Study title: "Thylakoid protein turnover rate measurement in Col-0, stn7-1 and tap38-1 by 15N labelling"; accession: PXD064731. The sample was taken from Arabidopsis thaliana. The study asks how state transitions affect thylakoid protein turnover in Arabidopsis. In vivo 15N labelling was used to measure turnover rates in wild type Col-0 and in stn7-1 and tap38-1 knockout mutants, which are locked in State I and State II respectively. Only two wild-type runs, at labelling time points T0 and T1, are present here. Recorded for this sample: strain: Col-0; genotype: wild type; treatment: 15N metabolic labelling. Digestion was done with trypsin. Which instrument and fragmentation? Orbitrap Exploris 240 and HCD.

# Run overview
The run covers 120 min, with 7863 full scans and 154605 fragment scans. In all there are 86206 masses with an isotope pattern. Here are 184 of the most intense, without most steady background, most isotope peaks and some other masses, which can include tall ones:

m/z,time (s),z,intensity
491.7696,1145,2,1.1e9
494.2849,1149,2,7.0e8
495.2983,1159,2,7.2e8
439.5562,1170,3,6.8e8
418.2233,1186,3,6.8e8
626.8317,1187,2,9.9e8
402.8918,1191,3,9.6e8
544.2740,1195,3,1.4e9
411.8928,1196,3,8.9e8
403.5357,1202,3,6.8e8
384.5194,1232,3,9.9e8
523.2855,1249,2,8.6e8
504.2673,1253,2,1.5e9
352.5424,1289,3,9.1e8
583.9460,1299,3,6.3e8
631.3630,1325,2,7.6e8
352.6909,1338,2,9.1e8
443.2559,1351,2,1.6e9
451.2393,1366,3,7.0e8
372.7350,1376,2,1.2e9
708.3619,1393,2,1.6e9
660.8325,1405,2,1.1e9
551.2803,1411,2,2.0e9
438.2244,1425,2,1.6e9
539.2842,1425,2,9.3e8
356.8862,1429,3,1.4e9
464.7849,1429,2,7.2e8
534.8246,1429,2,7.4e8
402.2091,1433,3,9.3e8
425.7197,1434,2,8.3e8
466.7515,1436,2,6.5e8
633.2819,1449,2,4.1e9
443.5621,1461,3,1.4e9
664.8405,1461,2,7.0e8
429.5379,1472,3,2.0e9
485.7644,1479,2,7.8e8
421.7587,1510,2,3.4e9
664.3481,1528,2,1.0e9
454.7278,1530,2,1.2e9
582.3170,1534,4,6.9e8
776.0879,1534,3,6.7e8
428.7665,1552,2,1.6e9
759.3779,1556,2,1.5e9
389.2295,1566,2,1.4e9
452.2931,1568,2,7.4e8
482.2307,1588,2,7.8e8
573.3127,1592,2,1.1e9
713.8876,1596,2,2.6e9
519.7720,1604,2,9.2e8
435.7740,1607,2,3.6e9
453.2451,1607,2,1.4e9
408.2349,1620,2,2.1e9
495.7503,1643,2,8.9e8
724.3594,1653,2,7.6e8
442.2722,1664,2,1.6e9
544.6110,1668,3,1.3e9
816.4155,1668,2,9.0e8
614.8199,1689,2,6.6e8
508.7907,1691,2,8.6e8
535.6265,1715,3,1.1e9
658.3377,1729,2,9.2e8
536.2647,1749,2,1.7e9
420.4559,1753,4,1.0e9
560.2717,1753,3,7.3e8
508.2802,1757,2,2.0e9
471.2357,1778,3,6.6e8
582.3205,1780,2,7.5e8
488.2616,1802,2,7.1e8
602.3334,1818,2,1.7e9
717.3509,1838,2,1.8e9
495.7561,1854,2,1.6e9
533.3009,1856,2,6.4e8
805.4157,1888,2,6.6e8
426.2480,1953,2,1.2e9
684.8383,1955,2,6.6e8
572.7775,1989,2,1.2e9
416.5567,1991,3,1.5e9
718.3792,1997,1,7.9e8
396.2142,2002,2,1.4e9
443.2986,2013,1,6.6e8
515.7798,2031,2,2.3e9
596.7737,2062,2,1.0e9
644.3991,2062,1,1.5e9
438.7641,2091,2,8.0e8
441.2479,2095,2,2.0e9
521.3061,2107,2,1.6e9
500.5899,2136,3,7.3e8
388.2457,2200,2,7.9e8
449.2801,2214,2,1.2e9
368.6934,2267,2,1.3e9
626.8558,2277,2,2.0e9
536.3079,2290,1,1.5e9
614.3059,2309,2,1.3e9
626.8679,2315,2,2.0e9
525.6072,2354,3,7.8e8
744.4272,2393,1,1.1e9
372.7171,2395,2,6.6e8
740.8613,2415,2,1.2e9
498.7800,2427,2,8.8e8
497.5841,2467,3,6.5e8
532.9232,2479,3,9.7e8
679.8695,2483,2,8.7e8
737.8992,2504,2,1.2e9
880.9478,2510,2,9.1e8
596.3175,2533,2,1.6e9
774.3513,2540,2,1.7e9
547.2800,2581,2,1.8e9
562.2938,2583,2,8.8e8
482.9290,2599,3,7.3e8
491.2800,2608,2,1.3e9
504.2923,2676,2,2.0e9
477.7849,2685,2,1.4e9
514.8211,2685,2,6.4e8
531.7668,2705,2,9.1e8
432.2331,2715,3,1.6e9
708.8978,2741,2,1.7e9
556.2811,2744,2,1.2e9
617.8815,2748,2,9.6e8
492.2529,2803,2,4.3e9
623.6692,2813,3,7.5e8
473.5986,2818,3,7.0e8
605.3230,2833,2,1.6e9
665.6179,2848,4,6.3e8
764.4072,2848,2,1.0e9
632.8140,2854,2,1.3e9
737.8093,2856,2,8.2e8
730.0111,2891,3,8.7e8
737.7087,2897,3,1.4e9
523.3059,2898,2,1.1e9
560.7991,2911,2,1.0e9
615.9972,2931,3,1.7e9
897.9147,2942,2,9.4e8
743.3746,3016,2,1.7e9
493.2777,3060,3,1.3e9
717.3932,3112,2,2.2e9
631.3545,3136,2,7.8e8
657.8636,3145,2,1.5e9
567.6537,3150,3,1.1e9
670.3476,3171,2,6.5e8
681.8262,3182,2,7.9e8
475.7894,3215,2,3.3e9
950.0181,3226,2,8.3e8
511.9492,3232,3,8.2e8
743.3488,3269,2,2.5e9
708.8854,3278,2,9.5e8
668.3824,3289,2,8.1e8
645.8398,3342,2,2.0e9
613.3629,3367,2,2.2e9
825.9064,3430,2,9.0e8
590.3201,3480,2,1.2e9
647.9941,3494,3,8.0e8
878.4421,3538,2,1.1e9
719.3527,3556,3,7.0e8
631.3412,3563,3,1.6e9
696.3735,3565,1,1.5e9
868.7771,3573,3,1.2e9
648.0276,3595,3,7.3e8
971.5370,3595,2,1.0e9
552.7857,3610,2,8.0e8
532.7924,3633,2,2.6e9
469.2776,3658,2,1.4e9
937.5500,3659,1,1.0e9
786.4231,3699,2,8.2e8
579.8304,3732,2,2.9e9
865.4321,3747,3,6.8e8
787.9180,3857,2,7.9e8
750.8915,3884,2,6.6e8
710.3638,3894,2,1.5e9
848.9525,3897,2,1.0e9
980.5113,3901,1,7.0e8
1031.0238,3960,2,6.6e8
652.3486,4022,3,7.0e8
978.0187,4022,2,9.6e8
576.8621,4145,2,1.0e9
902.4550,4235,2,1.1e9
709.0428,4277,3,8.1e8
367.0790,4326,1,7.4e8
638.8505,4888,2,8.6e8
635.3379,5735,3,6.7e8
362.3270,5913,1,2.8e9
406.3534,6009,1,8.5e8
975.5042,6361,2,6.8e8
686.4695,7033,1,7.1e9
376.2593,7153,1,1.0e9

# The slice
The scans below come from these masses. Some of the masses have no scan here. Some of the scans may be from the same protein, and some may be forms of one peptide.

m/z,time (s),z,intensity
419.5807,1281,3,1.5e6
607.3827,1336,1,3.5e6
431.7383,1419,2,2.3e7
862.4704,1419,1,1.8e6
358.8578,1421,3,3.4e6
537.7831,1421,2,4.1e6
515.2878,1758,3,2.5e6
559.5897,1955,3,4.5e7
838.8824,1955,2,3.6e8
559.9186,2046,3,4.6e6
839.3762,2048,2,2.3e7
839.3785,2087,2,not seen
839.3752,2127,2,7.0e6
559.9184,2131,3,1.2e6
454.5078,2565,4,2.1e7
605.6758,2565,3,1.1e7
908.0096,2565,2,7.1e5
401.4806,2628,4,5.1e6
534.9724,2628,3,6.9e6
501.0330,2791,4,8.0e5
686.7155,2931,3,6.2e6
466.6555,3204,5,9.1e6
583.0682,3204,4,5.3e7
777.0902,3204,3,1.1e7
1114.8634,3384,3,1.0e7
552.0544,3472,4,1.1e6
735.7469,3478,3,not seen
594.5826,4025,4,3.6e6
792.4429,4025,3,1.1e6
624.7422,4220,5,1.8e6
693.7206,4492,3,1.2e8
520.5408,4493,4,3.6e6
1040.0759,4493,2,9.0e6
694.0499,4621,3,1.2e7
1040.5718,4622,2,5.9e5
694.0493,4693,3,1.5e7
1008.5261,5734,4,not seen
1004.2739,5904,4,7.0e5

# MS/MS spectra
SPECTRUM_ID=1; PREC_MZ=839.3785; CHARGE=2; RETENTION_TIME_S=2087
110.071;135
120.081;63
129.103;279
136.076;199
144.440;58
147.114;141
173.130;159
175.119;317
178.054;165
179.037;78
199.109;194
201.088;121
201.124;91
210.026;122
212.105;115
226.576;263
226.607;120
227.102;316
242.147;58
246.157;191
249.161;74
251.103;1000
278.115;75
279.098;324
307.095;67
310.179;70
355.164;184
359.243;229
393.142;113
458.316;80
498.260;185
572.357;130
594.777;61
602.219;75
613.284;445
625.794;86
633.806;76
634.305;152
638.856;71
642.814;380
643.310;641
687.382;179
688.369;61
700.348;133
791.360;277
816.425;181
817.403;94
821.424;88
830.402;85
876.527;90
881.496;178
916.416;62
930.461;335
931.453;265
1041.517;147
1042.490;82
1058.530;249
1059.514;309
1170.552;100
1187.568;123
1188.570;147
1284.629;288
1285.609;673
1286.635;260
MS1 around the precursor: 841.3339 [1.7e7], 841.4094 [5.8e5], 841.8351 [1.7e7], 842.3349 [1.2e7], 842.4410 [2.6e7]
Match: DYNPEQN[+0.9840]EDNVLAR
ID confidence: more likely than not, 80%
Next best: DYNPEQ[+0.9840]NEDNVLAR, less likely, 15%
Same sequence; the site is what is uncertain.
From: Photosystem I P700 chlorophyll a apoprotein A2 (psaB, P56767)
Annotated peaks (first sequence):
175.12: y1+
246.16: y2+
359.24: y3+
458.32: y4+
572.36: y5+
687.38: y6+
816.43: y7+
931.45: y8+
1059.51: y9+
1188.57: y10+
594.78: y10++
1285.61: y11+
643.31: y11++
279.10: b2+
393.14: b3+
1041.52: y9-H2O+
1042.49: y9-NH3+
1170.55: y10-H2O+
634.31: y11-H2O++
602.22: b5-NH3+
251.10: a2+
199.11: int PE-CO
212.11: int NP
227.10: int PE
278.12: int YN
355.16: int PEQ
136.08: immonium Y

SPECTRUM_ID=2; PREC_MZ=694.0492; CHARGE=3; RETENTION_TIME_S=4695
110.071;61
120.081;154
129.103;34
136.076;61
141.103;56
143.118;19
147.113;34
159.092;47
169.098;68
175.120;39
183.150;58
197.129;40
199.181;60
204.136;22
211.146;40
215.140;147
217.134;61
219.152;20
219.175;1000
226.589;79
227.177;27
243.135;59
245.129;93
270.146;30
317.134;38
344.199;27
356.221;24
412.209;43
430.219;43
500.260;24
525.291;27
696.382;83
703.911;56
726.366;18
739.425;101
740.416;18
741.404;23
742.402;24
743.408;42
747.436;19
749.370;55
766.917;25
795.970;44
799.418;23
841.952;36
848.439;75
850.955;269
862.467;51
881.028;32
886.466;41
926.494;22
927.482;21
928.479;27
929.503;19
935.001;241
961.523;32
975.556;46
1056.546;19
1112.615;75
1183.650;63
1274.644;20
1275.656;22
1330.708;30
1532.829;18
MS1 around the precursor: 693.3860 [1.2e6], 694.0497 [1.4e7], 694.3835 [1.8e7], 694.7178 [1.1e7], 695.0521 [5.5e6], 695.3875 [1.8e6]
Match: Q[+0.9840]ILIEPIFAQWIQSAHGK
ID confidence: less likely, 35%
From: Photosystem I P700 chlorophyll a apoprotein A2 (psaB, P56767), if the peptide is right
Annotated peaks:
147.11: y1+
204.14: y2+
740.42: y7+
926.49: y8+
243.14: b2+
356.22: b3+
129.10: y1-H2O+
215.14: a2+
110.07: immonium H
120.08: immonium F
159.09: immonium W

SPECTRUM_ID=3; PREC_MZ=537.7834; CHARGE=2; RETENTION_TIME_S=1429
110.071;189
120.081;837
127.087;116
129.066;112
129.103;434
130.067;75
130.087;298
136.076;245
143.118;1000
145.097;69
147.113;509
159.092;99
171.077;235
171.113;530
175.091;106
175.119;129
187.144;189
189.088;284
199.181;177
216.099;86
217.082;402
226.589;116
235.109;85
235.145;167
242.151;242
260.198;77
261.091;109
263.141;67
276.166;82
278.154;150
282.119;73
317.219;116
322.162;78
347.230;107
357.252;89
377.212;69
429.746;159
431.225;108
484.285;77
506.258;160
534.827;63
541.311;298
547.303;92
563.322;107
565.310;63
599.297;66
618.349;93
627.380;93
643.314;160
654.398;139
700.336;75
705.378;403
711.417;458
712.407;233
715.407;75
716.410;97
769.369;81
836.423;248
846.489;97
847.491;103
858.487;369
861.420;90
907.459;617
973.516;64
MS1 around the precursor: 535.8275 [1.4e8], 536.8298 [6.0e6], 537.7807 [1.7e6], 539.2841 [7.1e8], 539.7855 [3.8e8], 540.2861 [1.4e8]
Match: TN[+0.9840]FGIGHSIK
ID confidence: almost certain, 99%
From: Photosystem I P700 chlorophyll a apoprotein A2 (psaB, P56767)
Annotated peaks:
147.11: y1+
260.20: y2+
347.23: y3+
484.29: y4+
541.31: y5+
654.40: y6+
711.42: y7+
858.49: y8+
429.75: y8++
973.52: y9+
217.08: b2+
129.10: y1-H2O+
130.09: y1-NH3+
189.09: a2+
282.12: int GHS
110.07: immonium H
120.08: immonium F

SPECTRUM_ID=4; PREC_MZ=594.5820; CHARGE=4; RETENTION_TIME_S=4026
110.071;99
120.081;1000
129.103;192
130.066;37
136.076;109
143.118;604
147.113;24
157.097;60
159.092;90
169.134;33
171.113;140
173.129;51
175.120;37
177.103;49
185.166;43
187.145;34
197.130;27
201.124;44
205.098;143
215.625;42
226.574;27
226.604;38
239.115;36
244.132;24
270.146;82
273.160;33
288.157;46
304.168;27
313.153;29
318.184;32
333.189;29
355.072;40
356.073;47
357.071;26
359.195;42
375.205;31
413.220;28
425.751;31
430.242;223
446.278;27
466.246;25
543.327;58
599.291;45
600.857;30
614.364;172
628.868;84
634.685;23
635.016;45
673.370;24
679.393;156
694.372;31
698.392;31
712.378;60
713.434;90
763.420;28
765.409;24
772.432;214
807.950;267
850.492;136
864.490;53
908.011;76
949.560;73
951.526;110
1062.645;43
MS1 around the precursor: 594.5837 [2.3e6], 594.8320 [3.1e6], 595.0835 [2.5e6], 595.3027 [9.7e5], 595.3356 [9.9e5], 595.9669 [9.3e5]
Match: GLFGVSSLAWTGHLVHVAIPASR
ID confidence: almost certain, 99%
From: Photosystem I P700 chlorophyll a apoprotein A2 (psaB, P56767)
Annotated peaks:
175.12: y1+
333.19: y3+
430.24: y4+
215.63: y4++
543.33: y5+
614.36: y6+
713.43: y7+
850.49: y8+
425.75: y8++
949.56: y9+
1062.65: y10+
628.87: y12++
679.39: y13++
772.43: y14++
807.95: y15++
864.49: y16++
908.01: y17++
951.53: y18++
634.69: y18+++
171.11: b2+
318.18: b3+
375.21: b4+
763.42: b15++
413.22: y4-NH3+
143.12: a2+
129.10: int GV-CO
157.10: int GV
173.13: int SL-CO
177.10: int FG-CO
201.12: int SL
205.10: int FG
244.13: int GVS
270.15: int SSL-H2O
288.16: int SSL
304.17: int FGV
359.20: int SSLA
110.07: immonium H
120.08: immonium F
159.09: immonium W
635.02: y18+++ 13C

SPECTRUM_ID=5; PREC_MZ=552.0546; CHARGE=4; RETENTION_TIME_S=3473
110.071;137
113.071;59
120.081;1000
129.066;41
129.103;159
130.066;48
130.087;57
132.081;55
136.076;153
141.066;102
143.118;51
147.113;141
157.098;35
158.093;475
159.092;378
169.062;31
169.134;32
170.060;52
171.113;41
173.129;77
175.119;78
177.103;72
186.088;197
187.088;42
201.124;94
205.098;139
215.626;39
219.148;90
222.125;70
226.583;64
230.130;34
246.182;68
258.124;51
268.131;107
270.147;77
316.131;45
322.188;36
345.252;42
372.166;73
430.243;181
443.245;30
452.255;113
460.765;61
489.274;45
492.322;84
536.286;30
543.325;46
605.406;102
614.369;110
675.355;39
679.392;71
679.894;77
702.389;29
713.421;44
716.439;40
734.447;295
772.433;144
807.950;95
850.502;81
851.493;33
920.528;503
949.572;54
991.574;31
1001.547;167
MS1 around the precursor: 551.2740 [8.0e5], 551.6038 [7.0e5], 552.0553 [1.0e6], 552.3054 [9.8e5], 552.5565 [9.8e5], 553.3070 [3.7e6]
Relative to scan 4, this peptide measures about 170.11 Da lighter. Shared peaks include scan 4's y4++, y5+, y6+, y8+, y9+, y13++, y14++ and y15++. Moved by the same mass: scan 4's b4+ to 205.10 (b2+ here).
Match: FGVSSLAWTGHLVHVAIPASR
ID confidence: almost certain, 99%
From: Photosystem I P700 chlorophyll a apoprotein A2 (psaB, P56767)
Annotated peaks:
175.12: y1+
430.24: y4+
215.63: y4++
543.33: y5+
614.37: y6+
850.50: y8+
949.57: y9+
679.39: y13++
772.43: y14++
807.95: y15++
205.10: b2+
158.09: y1-NH3+
187.09: b2-H2O+
177.10: a2+
129.10: int GV-CO
143.12: int VA-CO
157.10: int GV
171.11: int VA
173.13: int SL-CO
201.12: int SL
230.13: int AW-CO
258.12: int AW
110.07: immonium H
120.08: immonium F
159.09: immonium W
679.89: y13++ 13C

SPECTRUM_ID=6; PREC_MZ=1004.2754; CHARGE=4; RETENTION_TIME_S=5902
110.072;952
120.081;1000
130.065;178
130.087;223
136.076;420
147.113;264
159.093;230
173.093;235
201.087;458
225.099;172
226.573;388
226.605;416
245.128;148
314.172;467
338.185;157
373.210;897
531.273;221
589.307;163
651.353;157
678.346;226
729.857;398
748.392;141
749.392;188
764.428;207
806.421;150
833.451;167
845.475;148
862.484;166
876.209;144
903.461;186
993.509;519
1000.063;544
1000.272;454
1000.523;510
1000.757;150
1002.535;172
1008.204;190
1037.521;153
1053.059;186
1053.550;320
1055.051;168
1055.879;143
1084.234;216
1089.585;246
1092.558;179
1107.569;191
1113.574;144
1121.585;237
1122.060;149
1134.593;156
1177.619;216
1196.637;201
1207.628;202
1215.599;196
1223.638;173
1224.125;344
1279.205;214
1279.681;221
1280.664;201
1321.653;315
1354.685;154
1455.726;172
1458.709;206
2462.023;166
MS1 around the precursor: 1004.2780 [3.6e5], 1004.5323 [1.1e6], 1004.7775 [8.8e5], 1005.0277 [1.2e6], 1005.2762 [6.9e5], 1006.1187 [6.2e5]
Match: EAIISHLSWASLFLGFHTLGLYVHNDVMLAFGTPEK
ID confidence: almost certain, 99%
From: Photosystem I P700 chlorophyll a apoprotein A2 (psaB, P56767)
Annotated peaks:
147.11: y1+
373.21: y3+
531.27: y5+
678.35: y6+
749.39: y7+
862.48: y8+
993.51: y9+
1092.56: y10+
1321.65: y12+
1458.71: y13+
729.86: y13++
1002.54: y18++
1053.06: y19++
1121.59: y20++
1223.64: y22++
1084.23: y29+++
201.09: b2+
314.17: b3+
651.35: b6+
764.43: b7+
1037.52: b9+
130.09: y1-NH3+
833.45: b8-H2O+
1177.62: b11-H2O+
589.31: b11-H2O++
1053.55: b19-H2O++
173.09: a2+
225.10: int SH
338.19: int ISH
110.07: immonium H
120.08: immonium F
136.08: immonium Y
159.09: immonium W

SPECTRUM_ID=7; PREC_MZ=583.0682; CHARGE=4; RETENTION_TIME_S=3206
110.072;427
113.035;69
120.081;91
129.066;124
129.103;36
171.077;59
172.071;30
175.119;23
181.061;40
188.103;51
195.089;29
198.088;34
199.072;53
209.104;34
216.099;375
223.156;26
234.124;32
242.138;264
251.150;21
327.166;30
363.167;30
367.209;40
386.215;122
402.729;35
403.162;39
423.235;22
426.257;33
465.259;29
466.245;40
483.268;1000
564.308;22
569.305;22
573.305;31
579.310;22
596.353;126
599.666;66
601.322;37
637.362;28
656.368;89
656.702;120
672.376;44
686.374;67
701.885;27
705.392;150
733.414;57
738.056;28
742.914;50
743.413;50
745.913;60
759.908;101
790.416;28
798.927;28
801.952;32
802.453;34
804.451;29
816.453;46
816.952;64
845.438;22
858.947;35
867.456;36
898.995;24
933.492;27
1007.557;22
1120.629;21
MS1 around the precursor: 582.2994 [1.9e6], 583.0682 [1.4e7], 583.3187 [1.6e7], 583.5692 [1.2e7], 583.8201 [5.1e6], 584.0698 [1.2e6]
Match: TNFGIGHSIKDLLEAHIPPGGR
ID confidence: almost certain, 99%
From: Photosystem I P700 chlorophyll a apoprotein A2 (psaB, P56767)
Annotated peaks:
175.12: y1+
386.22: y4+
483.27: y5+
242.14: y5++
596.35: y6+
733.41: y7+
367.21: y7++
804.45: y8+
402.73: y8++
933.49: y9+
801.95: y15++
899.00: y17++
599.67: y17+++
637.36: y18+++
656.37: y19+++
705.39: y20+++
743.41: y21+++
216.10: b2+
363.17: b3+
798.93: b15++
867.46: b16++
466.25: y5-NH3+
198.09: b2-H2O+
199.07: b2-NH3+
403.16: b4-NH3+
790.42: b15-NH3++
858.95: b16-NH3++
188.10: a2+
195.09: int GH
209.10: int AH
223.16: int HI-CO
251.15: int HI
110.07: immonium H
120.08: immonium F
656.70: y19+++ 13C
802.45: y15++ 13C

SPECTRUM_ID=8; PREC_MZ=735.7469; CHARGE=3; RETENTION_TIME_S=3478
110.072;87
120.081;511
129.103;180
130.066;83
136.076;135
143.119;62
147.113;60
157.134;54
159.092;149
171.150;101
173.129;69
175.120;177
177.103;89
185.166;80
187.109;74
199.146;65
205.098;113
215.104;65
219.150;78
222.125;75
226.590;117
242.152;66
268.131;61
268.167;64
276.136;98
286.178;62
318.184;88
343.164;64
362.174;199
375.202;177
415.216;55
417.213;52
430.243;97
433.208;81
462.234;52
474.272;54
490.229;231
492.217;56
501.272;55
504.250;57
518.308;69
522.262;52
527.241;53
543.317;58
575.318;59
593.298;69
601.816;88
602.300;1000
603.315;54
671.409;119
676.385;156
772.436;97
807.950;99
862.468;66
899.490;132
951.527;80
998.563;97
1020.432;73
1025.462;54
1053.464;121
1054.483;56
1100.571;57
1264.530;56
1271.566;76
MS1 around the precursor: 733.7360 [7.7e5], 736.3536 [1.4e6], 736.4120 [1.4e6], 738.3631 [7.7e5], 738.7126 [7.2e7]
The same neutral mass as scan 5, at another charge and at about the same time. The peaks in common include scan 5's b2+, y1+, y4+, y14++ and y15++.
Match: FGVSSLAWTGHLVHVAIPASR
ID confidence: more likely than not, 75%
From: Photosystem I P700 chlorophyll a apoprotein A2 (psaB, P56767), if the peptide is right
Annotated peaks:
175.12: y1+
430.24: y4+
772.44: y14++
807.95: y15++
951.53: y18++
205.10: b2+
899.49: y17-NH3++
177.10: a2+
110.07: immonium H
120.08: immonium F
159.09: immonium W

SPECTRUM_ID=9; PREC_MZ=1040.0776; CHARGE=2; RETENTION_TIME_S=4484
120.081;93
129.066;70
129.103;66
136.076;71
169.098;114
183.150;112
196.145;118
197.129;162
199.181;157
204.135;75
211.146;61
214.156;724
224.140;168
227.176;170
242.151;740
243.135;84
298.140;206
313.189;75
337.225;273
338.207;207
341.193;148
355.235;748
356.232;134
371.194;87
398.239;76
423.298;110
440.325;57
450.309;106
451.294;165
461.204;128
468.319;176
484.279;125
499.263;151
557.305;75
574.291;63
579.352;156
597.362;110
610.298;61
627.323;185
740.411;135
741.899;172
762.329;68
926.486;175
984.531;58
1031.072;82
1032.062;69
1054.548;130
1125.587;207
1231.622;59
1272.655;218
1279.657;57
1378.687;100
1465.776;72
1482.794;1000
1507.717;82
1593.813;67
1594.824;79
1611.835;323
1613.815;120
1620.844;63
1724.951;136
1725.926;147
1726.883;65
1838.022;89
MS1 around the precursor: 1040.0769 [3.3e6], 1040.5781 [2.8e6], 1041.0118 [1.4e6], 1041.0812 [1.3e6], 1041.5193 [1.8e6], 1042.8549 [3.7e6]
Match: QILIEPIFAQWIQSAHGK
ID confidence: almost certain, 99%
From: Photosystem I P700 chlorophyll a apoprotein A2 (psaB, P56767)
Annotated peaks:
204.14: y2+
341.19: y3+
499.26: y5+
627.32: y6+
740.41: y7+
926.49: y8+
1054.55: y9+
1125.59: y10+
1272.66: y11+
1482.79: y13+
741.90: y13++
1611.84: y14+
1838.02: y16+
242.15: b2+
355.24: b3+
468.32: b4+
597.36: b5+
129.10: y1-H2O+
610.30: y6-NH3+
1465.78: y13-NH3+
1593.81: y14-H2O+
1594.82: y14-NH3+
224.14: b2-H2O+
337.23: b3-H2O+
338.21: b3-NH3+
450.31: b4-H2O+
451.29: b4-NH3+
579.35: b5-H2O+
214.16: a2+
440.33: a4+
1031.07: prec-H2O++
183.15: int PI-CO
199.18: int IL-CO
211.15: int PI
227.18: int IL
243.14: int IE
120.08: immonium F

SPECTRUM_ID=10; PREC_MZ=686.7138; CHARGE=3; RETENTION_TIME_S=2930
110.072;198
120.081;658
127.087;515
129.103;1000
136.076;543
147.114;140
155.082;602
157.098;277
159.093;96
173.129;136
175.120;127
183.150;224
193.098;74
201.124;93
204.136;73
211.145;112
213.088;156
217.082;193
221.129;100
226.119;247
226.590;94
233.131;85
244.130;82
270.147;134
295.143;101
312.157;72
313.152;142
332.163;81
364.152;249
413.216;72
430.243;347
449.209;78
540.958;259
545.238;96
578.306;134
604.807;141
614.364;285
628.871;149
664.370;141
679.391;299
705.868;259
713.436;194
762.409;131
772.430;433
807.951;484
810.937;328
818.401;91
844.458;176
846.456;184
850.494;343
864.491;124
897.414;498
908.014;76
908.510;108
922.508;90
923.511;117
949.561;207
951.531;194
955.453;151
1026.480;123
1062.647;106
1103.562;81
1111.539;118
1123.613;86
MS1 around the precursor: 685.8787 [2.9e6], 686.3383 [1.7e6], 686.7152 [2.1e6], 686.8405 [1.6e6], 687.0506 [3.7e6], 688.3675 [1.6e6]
Against scan 5, the neutral mass is about 147.07 Da lighter. Recurring here: that scan's y1+, y4+, y6+, y8+, y9+, y13++, y14++ and y15++.
Match: GVSSLAWTGHLVHVAIPASR
ID confidence: almost certain, 99%
From: Photosystem I P700 chlorophyll a apoprotein A2 (psaB, P56767)
Annotated peaks:
175.12: y1+
430.24: y4+
614.36: y6+
713.44: y7+
850.49: y8+
949.56: y9+
1062.65: y10+
628.87: y12++
679.39: y13++
772.43: y14++
807.95: y15++
864.49: y16++
908.01: y17++
951.53: y18++
157.10: b2+
244.13: b3+
413.22: y4-NH3+
226.12: b3-H2O+
313.15: b4-H2O+
129.10: a2+
173.13: int SL-CO
183.15: int IP-CO
201.12: int SL
211.15: int IP
110.07: immonium H
159.09: immonium W
908.51: y17++ 13C

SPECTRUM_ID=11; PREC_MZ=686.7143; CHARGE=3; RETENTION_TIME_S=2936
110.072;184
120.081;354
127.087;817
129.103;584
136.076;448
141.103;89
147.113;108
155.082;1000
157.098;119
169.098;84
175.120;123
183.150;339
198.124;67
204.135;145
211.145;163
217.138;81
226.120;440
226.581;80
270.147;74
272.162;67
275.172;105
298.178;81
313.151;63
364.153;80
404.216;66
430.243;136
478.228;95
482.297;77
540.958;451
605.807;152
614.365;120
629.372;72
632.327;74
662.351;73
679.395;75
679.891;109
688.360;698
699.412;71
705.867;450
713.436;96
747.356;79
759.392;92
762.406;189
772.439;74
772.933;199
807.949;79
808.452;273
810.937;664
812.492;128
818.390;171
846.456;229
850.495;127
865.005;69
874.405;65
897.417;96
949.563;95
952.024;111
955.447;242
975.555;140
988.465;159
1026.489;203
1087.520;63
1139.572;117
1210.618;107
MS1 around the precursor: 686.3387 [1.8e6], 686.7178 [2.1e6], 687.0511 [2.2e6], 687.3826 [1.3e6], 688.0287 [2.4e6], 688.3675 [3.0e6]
The same precursor as scan 10 and at about the same time. Recurring here: that scan's y4+, y6+, y7+, y8+, y9+, y13++, y14++ and y15++.
Match: GVSSLAWTGHLVHVAIPASR
ID confidence: almost certain, 99%
From: Photosystem I P700 chlorophyll a apoprotein A2 (psaB, P56767)
Annotated peaks:
175.12: y1+
430.24: y4+
614.37: y6+
713.44: y7+
850.50: y8+
949.56: y9+
679.40: y13++
772.44: y14++
807.95: y15++
157.10: b2+
226.12: b3-H2O+
313.15: b4-H2O+
129.10: a2+
110.07: immonium H
679.89: y13++ 13C

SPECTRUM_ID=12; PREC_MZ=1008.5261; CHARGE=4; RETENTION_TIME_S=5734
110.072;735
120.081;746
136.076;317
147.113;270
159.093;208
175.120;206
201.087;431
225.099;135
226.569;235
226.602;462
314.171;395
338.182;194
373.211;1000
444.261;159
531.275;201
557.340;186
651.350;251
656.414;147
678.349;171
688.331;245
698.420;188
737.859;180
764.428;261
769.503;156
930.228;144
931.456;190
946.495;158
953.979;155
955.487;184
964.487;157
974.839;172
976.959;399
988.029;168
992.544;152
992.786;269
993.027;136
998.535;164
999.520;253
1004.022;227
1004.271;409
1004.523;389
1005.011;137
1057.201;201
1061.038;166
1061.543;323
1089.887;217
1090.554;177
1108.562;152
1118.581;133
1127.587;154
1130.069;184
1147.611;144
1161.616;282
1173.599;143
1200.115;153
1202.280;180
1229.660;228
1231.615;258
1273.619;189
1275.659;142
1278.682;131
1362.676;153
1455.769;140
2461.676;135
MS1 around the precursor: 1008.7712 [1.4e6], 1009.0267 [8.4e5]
Match: EAIISHLSWASLFLGFHTLGLYVHNDVM[+15.9949]LAFGTPEK selected as M+1
ID confidence: highly likely, 90%
From: Photosystem I P700 chlorophyll a apoprotein A2 (psaB, P56767)
Annotated peaks:
147.11: y1+
373.21: y3+
531.28: y5+
678.35: y6+
737.86: y13++
953.98: y17++
1061.04: y19++
1231.62: y22++
201.09: b2+
314.17: b3+
651.35: b6+
764.43: b7+
1108.56: b10+
1455.77: b13+
955.49: b17++
1147.61: b21++
1278.68: b23++
974.84: b26+++
1090.55: b10-H2O+
946.50: b17-H2O++
1004.02: prec-NH3++++
225.10: int SH
338.18: int ISH
110.07: immonium H
120.08: immonium F
136.08: immonium Y
159.09: immonium W
1004.27: prec-NH3++++ 13C
1004.52: prec-NH3++++ 13C2
1061.54: y19++ 13C

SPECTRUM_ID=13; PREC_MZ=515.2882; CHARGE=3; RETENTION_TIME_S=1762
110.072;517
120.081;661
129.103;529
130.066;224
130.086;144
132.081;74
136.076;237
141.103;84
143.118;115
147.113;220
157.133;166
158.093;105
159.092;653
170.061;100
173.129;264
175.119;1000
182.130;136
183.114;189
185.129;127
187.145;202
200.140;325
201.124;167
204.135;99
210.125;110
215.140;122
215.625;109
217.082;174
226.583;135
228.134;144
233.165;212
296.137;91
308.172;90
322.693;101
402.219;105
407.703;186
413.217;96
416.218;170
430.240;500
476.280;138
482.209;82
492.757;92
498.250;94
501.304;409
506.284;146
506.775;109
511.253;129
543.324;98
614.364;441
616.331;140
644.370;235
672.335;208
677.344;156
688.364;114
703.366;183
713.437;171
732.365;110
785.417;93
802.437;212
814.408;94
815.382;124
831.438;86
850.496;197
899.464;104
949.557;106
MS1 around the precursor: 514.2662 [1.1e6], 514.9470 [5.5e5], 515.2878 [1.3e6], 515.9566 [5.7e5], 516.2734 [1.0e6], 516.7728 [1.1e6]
Relative to scan 10, the neutral mass is about 514.28 Da lighter. Shared peaks include that scan's y1+, y4+, y6+, y7+, y8+ and y9+.
Match: WTGHLVHVAIPASR
ID confidence: almost certain, 99%
From: Photosystem I P700 chlorophyll a apoprotein A2 (psaB, P56767)
Annotated peaks:
175.12: y1+
430.24: y4+
215.63: y4++
543.32: y5+
614.36: y6+
713.44: y7+
850.50: y8+
949.56: y9+
482.21: b4+
831.44: b7+
416.22: b7++
158.09: y1-NH3+
413.22: y4-NH3+
296.14: int TGH
308.17: int GHL
110.07: immonium H
159.09: immonium W

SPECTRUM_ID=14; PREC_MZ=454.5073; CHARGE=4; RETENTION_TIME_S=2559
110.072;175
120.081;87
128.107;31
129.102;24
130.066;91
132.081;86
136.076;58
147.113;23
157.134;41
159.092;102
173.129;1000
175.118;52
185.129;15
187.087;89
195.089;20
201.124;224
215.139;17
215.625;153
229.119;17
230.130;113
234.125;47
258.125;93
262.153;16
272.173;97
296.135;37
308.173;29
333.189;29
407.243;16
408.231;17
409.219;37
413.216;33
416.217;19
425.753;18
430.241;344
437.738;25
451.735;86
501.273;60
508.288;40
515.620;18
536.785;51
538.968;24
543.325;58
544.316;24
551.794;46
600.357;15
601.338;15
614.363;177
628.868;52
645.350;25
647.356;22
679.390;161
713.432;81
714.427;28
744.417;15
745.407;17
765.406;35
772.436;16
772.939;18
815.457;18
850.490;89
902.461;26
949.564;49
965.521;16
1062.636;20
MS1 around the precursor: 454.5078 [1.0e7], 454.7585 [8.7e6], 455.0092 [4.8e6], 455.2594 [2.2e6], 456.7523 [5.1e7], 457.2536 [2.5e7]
Against scan 10, the neutral mass is about 243.12 Da lighter. The peaks in common include that scan's y6+, y7+, y8+, y9+, y10+, y12++, y13++ and y14++.
Match: SLAWTGHLVHVAIPASR
ID confidence: almost certain, 99%
From: Photosystem I P700 chlorophyll a apoprotein A2 (psaB, P56767)
Annotated peaks:
175.12: y1+
262.15: y2+
333.19: y3+
430.24: y4+
215.63: y4++
543.33: y5+
614.36: y6+
713.43: y7+
850.49: y8+
425.75: y8++
949.56: y9+
1062.64: y10+
600.36: y11++
628.87: y12++
679.39: y13++
772.44: y14++
538.97: y15+++
201.12: b2+
965.52: b9+
551.79: b10++
413.22: y4-NH3+
173.13: a2+
157.13: int LA-CO
185.13: int LA
195.09: int GH
230.13: int AW-CO
258.13: int AW
296.14: int TGH
308.17: int GHL
407.24: int GHLV
409.22: int TGHL
110.07: immonium H
159.09: immonium W
772.94: y14++ 13C

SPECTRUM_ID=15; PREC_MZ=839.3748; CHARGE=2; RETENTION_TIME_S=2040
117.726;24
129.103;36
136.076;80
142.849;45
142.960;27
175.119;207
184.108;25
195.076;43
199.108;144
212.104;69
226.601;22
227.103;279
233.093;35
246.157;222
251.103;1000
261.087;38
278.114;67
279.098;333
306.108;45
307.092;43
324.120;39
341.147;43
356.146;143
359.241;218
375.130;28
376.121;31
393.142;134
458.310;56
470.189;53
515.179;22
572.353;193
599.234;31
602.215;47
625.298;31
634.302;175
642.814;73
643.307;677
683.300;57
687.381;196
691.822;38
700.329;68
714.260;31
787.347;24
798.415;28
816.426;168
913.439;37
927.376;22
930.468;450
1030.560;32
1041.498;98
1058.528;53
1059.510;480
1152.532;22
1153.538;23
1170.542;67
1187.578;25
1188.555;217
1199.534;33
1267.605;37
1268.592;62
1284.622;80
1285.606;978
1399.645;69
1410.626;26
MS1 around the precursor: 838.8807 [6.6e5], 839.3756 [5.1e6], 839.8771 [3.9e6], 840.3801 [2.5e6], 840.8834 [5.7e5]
Match: DYNPEQ[+0.9840]NEDNVLAR
ID confidence: almost certain, 98%
From: Photosystem I P700 chlorophyll a apoprotein A2 (psaB, P56767)
Annotated peaks:
175.12: y1+
246.16: y2+
359.24: y3+
458.31: y4+
572.35: y5+
687.38: y6+
816.43: y7+
930.47: y8+
1059.51: y9+
1188.56: y10+
1285.61: y11+
643.31: y11++
1399.65: y12+
700.33: y12++
279.10: b2+
393.14: b3+
798.42: y7-H2O+
913.44: y8-NH3+
1041.50: y9-H2O+
1170.54: y10-H2O+
1267.61: y11-H2O+
1268.59: y11-NH3+
634.30: y11-H2O++
691.82: y12-NH3++
261.09: b2-H2O+
375.13: b3-H2O+
602.22: b5-NH3+
251.10: a2+
184.11: int NP-CO
199.11: int PE-CO
212.10: int NP
227.10: int PE
278.11: int YN
341.15: int NPE
356.15: int PEQ[+0.9840]
470.19: int NPEQ[+0.9840]
599.23: int PEQ[+0.9840]NE
714.26: int PEQ[+0.9840]NED
136.08: immonium Y

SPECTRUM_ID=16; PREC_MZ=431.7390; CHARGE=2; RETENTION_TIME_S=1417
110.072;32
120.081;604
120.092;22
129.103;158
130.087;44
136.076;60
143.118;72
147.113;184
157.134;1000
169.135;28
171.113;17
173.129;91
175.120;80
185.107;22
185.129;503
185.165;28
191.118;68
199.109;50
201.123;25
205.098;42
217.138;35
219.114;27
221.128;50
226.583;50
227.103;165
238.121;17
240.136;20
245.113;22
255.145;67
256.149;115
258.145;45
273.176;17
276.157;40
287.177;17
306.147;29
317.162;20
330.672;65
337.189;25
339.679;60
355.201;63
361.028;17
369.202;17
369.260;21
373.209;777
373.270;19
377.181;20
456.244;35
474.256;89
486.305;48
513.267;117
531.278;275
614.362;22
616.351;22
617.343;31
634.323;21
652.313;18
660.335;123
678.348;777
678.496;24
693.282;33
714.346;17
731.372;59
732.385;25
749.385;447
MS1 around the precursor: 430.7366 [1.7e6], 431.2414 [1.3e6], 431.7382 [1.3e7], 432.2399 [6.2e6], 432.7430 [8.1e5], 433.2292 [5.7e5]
Compared with scan 6, this peptide measures about 3151.61 Da lighter. Shared peaks include that scan's y1+, y3+, y5+, y6+ and y7+.
Match: LAFGTPEK
ID confidence: almost certain, 99%
From: Photosystem I P700 chlorophyll a apoprotein A2 (psaB, P56767)
Annotated peaks:
147.11: y1+
276.16: y2+
373.21: y3+
474.26: y4+
531.28: y5+
678.35: y6+
339.68: y6++
749.39: y7+
185.13: b2+
129.10: y1-H2O+
130.09: y1-NH3+
258.15: y2-H2O+
355.20: y3-H2O+
456.24: y4-H2O+
513.27: y5-H2O+
660.34: y6-H2O+
330.67: y6-H2O++
731.37: y7-H2O+
157.13: a2+
171.11: int TP-CO
191.12: int AF-CO
199.11: int TP
205.10: int FG
219.11: int AF
227.10: int PE
306.15: int FGT
377.18: int AFGT
120.08: immonium F

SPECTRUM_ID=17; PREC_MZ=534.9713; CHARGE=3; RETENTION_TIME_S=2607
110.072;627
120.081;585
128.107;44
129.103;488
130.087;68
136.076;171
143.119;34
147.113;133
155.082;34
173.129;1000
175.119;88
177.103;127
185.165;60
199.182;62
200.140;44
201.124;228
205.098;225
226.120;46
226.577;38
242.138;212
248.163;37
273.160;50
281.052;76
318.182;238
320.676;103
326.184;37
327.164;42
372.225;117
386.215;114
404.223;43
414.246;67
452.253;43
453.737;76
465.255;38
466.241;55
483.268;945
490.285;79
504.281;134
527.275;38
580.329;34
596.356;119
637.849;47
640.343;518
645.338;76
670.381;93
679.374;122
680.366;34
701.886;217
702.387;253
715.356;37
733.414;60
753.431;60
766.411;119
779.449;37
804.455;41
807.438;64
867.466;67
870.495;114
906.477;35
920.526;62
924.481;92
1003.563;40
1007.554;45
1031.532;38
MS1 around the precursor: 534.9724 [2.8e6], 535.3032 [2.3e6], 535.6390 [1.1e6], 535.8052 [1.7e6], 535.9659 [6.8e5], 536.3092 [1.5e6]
Against scan 7, the neutral mass is about 726.35 Da lighter. Recurring here: that scan's y1+, y4+, y5+, y5++, y6+, y7+ and y8+. Shifted by that mass, divided by the ion's charge: that scan's b16++ to 504.28 (b9++ here).
Match: SIKDLLEAHIPPGGR
ID confidence: almost certain, 99%
From: Photosystem I P700 chlorophyll a apoprotein A2 (psaB, P56767)
Annotated peaks:
175.12: y1+
386.22: y4+
483.27: y5+
242.14: y5++
596.36: y6+
733.41: y7+
804.46: y8+
580.33: y11++
637.85: y12++
201.12: b2+
870.50: b8+
1007.55: b9+
504.28: b9++
466.24: y5-NH3+
173.13: a2+
155.08: int PG
110.07: immonium H

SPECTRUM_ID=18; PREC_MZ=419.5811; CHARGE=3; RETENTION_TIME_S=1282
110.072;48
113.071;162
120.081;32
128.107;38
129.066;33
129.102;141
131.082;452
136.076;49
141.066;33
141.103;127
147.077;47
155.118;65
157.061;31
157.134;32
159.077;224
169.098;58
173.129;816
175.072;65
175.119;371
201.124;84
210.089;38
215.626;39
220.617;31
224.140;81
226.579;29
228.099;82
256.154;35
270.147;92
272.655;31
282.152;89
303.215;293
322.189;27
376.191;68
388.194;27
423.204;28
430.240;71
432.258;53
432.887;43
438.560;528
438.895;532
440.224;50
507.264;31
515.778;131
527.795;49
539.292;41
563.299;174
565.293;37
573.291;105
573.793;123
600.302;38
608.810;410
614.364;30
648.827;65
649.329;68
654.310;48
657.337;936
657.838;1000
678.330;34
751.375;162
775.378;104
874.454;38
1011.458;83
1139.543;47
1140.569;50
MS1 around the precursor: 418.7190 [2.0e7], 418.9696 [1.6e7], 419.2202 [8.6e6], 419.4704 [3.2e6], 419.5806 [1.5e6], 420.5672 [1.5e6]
Match: no reliable match

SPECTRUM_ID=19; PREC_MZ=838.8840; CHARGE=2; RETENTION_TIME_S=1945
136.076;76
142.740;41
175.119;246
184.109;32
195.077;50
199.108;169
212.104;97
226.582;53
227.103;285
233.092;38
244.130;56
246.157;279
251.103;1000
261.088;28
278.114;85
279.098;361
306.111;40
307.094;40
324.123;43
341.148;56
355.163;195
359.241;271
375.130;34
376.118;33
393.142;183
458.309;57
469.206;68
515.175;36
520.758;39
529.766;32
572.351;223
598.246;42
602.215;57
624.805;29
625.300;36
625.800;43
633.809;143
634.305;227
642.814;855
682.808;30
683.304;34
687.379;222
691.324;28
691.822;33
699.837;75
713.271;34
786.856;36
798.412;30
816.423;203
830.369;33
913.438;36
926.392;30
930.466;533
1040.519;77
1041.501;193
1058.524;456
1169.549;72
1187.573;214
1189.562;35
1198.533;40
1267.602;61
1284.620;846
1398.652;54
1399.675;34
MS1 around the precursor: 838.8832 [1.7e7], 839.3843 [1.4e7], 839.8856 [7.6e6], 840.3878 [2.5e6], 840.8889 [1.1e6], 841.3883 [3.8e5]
Relative to scan 15, the neutral mass is about 0.98 Da lighter. Shared peaks include scan 15's y1+, y2+, y3+, y4+, y5+, y6+, y7+ and y8+. Moved by the same mass, divided by the ion's charge: scan 15's y9+ to 1058.52, y10+ to 1187.57, y11+ to 1284.62, y11++ to 642.81, y12+ to 1398.65.
Match: DYNPEQNEDNVLAR
ID confidence: almost certain, 99%
From: Photosystem I P700 chlorophyll a apoprotein A2 (psaB, P56767)
Annotated peaks:
175.12: y1+
246.16: y2+
359.24: y3+
458.31: y4+
572.35: y5+
687.38: y6+
816.42: y7+
930.47: y8+
1058.52: y9+
529.77: y9++
1187.57: y10+
1284.62: y11+
642.81: y11++
1398.65: y12+
699.84: y12++
279.10: b2+
393.14: b3+
798.41: y7-H2O+
913.44: y8-NH3+
1040.52: y9-H2O+
1041.50: y9-NH3+
520.76: y9-H2O++
1169.55: y10-H2O+
1267.60: y11-NH3+
633.81: y11-H2O++
634.31: y11-NH3++
691.32: y12-NH3++
261.09: b2-H2O+
375.13: b3-H2O+
376.12: b3-NH3+
602.22: b5-NH3+
251.10: a2+
830.37: prec-NH3++
184.11: int NP-CO
199.11: int PE-CO
212.10: int NP
227.10: int PE
278.11: int YN
341.15: int NPE
355.16: int PEQ
469.21: int NPEQ
598.25: int PEQNE
713.27: int PEQNED
136.08: immonium Y
691.82: y12-NH3++ 13C

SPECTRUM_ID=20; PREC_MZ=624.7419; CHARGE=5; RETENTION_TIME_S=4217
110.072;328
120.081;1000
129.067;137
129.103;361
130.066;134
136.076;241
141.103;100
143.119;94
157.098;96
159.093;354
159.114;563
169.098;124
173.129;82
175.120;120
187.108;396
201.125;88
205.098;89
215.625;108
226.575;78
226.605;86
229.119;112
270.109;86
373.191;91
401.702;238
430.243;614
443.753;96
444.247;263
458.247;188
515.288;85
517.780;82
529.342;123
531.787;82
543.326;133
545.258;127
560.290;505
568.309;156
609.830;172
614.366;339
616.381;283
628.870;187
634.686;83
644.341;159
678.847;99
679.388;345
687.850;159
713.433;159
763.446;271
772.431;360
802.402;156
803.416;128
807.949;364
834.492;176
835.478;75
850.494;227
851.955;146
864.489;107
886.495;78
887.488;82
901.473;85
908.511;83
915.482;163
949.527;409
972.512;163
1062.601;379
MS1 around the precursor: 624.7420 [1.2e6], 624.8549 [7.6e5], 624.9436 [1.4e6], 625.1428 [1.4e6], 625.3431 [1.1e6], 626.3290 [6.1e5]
Against scan 4, this peptide measures about 744.37 Da heavier. The peaks in common include that scan's y7+, y8+, y12++, y13++, y14++, y15++, y16++ and y18+++. Shifted by that mass: scan 4's b2+ to 915.48 (b8+ here).
Match: [+43.0058]-LNHHLSGLFGVSSLAWTGHLVHVAIPASR
ID confidence: more likely than not, 80%
From: Photosystem I P700 chlorophyll a apoprotein A2 (psaB, P56767), if the peptide is right
Annotated peaks:
175.12: y1+
430.24: y4+
215.63: y4++
543.33: y5+
614.37: y6+
713.43: y7+
850.49: y8+
628.87: y12++
679.39: y13++
772.43: y14++
515.29: y14+++
807.95: y15++
864.49: y16++
634.69: y18+++
157.10: b1+
545.26: b4+
373.19: b6++
802.40: b7+
401.70: b7++
915.48: b8+
458.25: b8++
531.79: b9++
560.29: b10++
609.83: b11++
644.34: b12-H2O++
687.85: b13-H2O++
129.10: a1+
887.49: a8+
141.10: int PA-CO
159.11: int VS-CO
169.10: int PA
173.13: int LS-CO
187.11: int VS
201.13: int LS
205.10: int FG
110.07: immonium H
120.08: immonium F
159.09: immonium W

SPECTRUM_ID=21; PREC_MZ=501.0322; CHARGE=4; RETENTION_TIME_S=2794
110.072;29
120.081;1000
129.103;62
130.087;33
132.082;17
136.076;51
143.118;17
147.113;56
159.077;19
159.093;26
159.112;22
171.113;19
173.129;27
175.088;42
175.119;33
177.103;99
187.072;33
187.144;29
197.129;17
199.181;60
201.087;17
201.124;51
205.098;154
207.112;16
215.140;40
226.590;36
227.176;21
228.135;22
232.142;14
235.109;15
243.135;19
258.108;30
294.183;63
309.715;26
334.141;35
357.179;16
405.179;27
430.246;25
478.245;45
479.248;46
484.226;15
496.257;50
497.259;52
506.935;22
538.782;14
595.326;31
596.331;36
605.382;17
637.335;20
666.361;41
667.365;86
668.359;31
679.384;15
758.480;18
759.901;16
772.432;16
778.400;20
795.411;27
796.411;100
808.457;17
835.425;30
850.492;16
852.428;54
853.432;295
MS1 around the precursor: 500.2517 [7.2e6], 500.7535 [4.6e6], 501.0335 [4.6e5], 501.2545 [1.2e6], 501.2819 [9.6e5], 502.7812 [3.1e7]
Match: VSSLAWTGHLVHVAIPASR
ID confidence: about even, 40%
From: Photosystem I P700 chlorophyll a apoprotein A2 (psaB, P56767), if the peptide is right
Annotated peaks:
175.12: y1+
430.25: y4+
850.49: y8+
679.38: y13++
772.43: y14++
207.11: y4-NH3++
159.11: a2+
110.07: immonium H
159.09: immonium W

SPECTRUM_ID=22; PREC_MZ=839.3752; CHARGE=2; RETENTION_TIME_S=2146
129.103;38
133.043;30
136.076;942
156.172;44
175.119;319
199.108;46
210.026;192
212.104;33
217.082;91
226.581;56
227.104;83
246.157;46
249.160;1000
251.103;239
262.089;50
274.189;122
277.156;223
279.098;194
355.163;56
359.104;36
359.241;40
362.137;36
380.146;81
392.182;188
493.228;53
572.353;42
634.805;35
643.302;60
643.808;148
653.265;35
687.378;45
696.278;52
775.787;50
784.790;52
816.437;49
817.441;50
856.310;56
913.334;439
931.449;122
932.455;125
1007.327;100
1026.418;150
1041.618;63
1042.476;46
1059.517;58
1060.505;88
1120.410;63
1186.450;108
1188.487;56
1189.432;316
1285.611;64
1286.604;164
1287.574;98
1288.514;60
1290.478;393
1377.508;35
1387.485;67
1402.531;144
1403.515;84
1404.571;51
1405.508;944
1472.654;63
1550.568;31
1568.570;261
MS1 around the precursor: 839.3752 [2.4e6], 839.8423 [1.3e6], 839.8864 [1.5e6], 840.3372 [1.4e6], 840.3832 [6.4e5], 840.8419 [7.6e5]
Same precursor as scan 15, but 2 min later. A modification may sit on another residue here, which would move the fragments between the two sites. The peaks in common include scan 15's y1+, y2+, y3+, y5+, y6+, y9+, y11+ and y11++.
Match: DYNPEQN[+0.9840]EDNVLAR
ID confidence: almost certain, 98%
From: Photosystem I P700 chlorophyll a apoprotein A2 (psaB, P56767)
Annotated peaks:
175.12: y1+
246.16: y2+
359.24: y3+
572.35: y5+
687.38: y6+
931.45: y8+
1059.52: y9+
1285.61: y11+
643.30: y11++
279.10: b2+
1042.48: y9-NH3+
251.10: a2+
355.16: int PEQ
136.08: immonium Y
932.46: y8+ 13C

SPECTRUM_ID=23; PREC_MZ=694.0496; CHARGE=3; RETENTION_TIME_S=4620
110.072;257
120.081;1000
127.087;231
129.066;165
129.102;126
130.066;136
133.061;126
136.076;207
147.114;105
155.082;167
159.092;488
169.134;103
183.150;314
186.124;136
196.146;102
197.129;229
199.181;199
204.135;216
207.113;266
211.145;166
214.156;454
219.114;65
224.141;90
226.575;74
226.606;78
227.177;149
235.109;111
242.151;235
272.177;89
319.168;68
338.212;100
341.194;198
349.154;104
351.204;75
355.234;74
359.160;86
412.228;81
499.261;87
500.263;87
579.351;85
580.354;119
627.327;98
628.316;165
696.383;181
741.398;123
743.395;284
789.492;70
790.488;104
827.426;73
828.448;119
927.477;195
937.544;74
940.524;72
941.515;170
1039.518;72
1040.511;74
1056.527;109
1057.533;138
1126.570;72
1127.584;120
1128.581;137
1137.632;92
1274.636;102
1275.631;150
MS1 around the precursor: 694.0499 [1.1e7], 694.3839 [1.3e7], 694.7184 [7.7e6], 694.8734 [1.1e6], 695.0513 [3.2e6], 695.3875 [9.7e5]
Relative to scan 9, the neutral mass is about 0.99 Da heavier. Shared peaks include scan 9's b2+, b3+, y2+, y3+ and y5+. Shifted by that mass: that scan's y6+ to 628.32, y7+ to 741.40, y8+ to 927.48, y10+ to 1126.57.
Match: QILIEPIFAQWIQ[+0.9840]SAHGK
ID confidence: highly likely, 95%
From: Photosystem I P700 chlorophyll a apoprotein A2 (psaB, P56767)
Annotated peaks:
147.11: y1+
204.14: y2+
341.19: y3+
412.23: y4+
499.26: y5+
628.32: y6+
741.40: y7+
927.48: y8+
1126.57: y10+
242.15: b2+
355.23: b3+
129.10: y1-H2O+
186.12: y2-H2O+
224.14: b2-H2O+
338.21: b3-NH3+
579.35: b5-H2O+
789.49: b7-H2O+
937.54: b8-NH3+
214.16: a2+
183.15: int PI-CO
199.18: int IL-CO
211.15: int PI
219.11: int FA
227.18: int IL
743.40: int PIFAQW
110.07: immonium H
120.08: immonium F
159.09: immonium W

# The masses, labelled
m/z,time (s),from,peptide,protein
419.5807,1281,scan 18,unknown,-
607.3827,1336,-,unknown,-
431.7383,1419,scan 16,LAFGTPEK,psaB
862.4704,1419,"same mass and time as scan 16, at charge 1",LAFGTPEK,psaB
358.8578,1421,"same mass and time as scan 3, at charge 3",TN[+0.9840]FGIGHSIK,psaB
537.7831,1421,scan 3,TN[+0.9840]FGIGHSIK,psaB
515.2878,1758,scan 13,WTGHLVHVAIPASR,psaB
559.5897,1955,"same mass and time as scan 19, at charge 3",DYNPEQNEDNVLAR,psaB
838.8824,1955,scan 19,DYNPEQNEDNVLAR,psaB
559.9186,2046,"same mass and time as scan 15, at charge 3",DYNPEQ[+0.9840]NEDNVLAR,psaB
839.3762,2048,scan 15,DYNPEQ[+0.9840]NEDNVLAR,psaB
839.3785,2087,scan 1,DYNPEQN[+0.9840]EDNVLAR (site uncertain),psaB
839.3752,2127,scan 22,DYNPEQN[+0.9840]EDNVLAR,psaB
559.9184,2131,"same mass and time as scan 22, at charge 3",DYNPEQN[+0.9840]EDNVLAR,psaB
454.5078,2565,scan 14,SLAWTGHLVHVAIPASR,psaB
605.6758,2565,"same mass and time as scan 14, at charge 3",SLAWTGHLVHVAIPASR,psaB
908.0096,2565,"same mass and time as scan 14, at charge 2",SLAWTGHLVHVAIPASR,psaB
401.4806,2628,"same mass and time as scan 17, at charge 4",SIKDLLEAHIPPGGR,psaB
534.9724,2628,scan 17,SIKDLLEAHIPPGGR,psaB
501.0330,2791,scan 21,VSSLAWTGHLVHVAIPASR (only a guess),"psaB, if the peptide is right"
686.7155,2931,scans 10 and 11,GVSSLAWTGHLVHVAIPASR,psaB
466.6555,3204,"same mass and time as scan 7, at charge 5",TNFGIGHSIKDLLEAHIPPGGR,psaB
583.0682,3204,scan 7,TNFGIGHSIKDLLEAHIPPGGR,psaB
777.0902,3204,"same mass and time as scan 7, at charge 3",TNFGIGHSIKDLLEAHIPPGGR,psaB
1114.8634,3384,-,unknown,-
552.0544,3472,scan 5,FGVSSLAWTGHLVHVAIPASR,psaB
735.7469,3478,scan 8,FGVSSLAWTGHLVHVAIPASR (uncertain),"psaB, if the peptide is right"
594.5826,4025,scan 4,GLFGVSSLAWTGHLVHVAIPASR,psaB
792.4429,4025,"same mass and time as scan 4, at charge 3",GLFGVSSLAWTGHLVHVAIPASR,psaB
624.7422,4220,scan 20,[+43.0058]-LNHHLSGLFGVSSLAWTGHLVHVAIPASR (uncertain),"psaB, if the peptide is right"
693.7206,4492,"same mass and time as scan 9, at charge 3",QILIEPIFAQWIQSAHGK,psaB
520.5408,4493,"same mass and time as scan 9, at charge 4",QILIEPIFAQWIQSAHGK,psaB
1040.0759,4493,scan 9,QILIEPIFAQWIQSAHGK,psaB
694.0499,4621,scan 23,QILIEPIFAQWIQ[+0.9840]SAHGK,psaB
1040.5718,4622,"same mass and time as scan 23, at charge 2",QILIEPIFAQWIQ[+0.9840]SAHGK,psaB
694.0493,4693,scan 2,Q[+0.9840]ILIEPIFAQWIQSAHGK (only a guess),"psaB, if the peptide is right"
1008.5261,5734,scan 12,EAIISHLSWASLFLGFHTLGLYVHNDVM[+15.9949]LAFGTPEK selected as M+1,psaB
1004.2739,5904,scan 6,EAIISHLSWASLFLGFHTLGLYVHNDVMLAFGTPEK,psaB

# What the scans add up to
- Scans 1, 3, 4, 5, 6, 7, 9, 10, 11, 12, 13, 14, 15, 16, 17, 19, 22 and 23: 12 peptides of Photosystem I P700 chlorophyll a apoprotein A2 (psaB, P56767). These scans cover residues 181-203, 293-314, 397-410 and 416-469 of its 734 residues. Scans 2, 8, 20 and 21 may belong here too.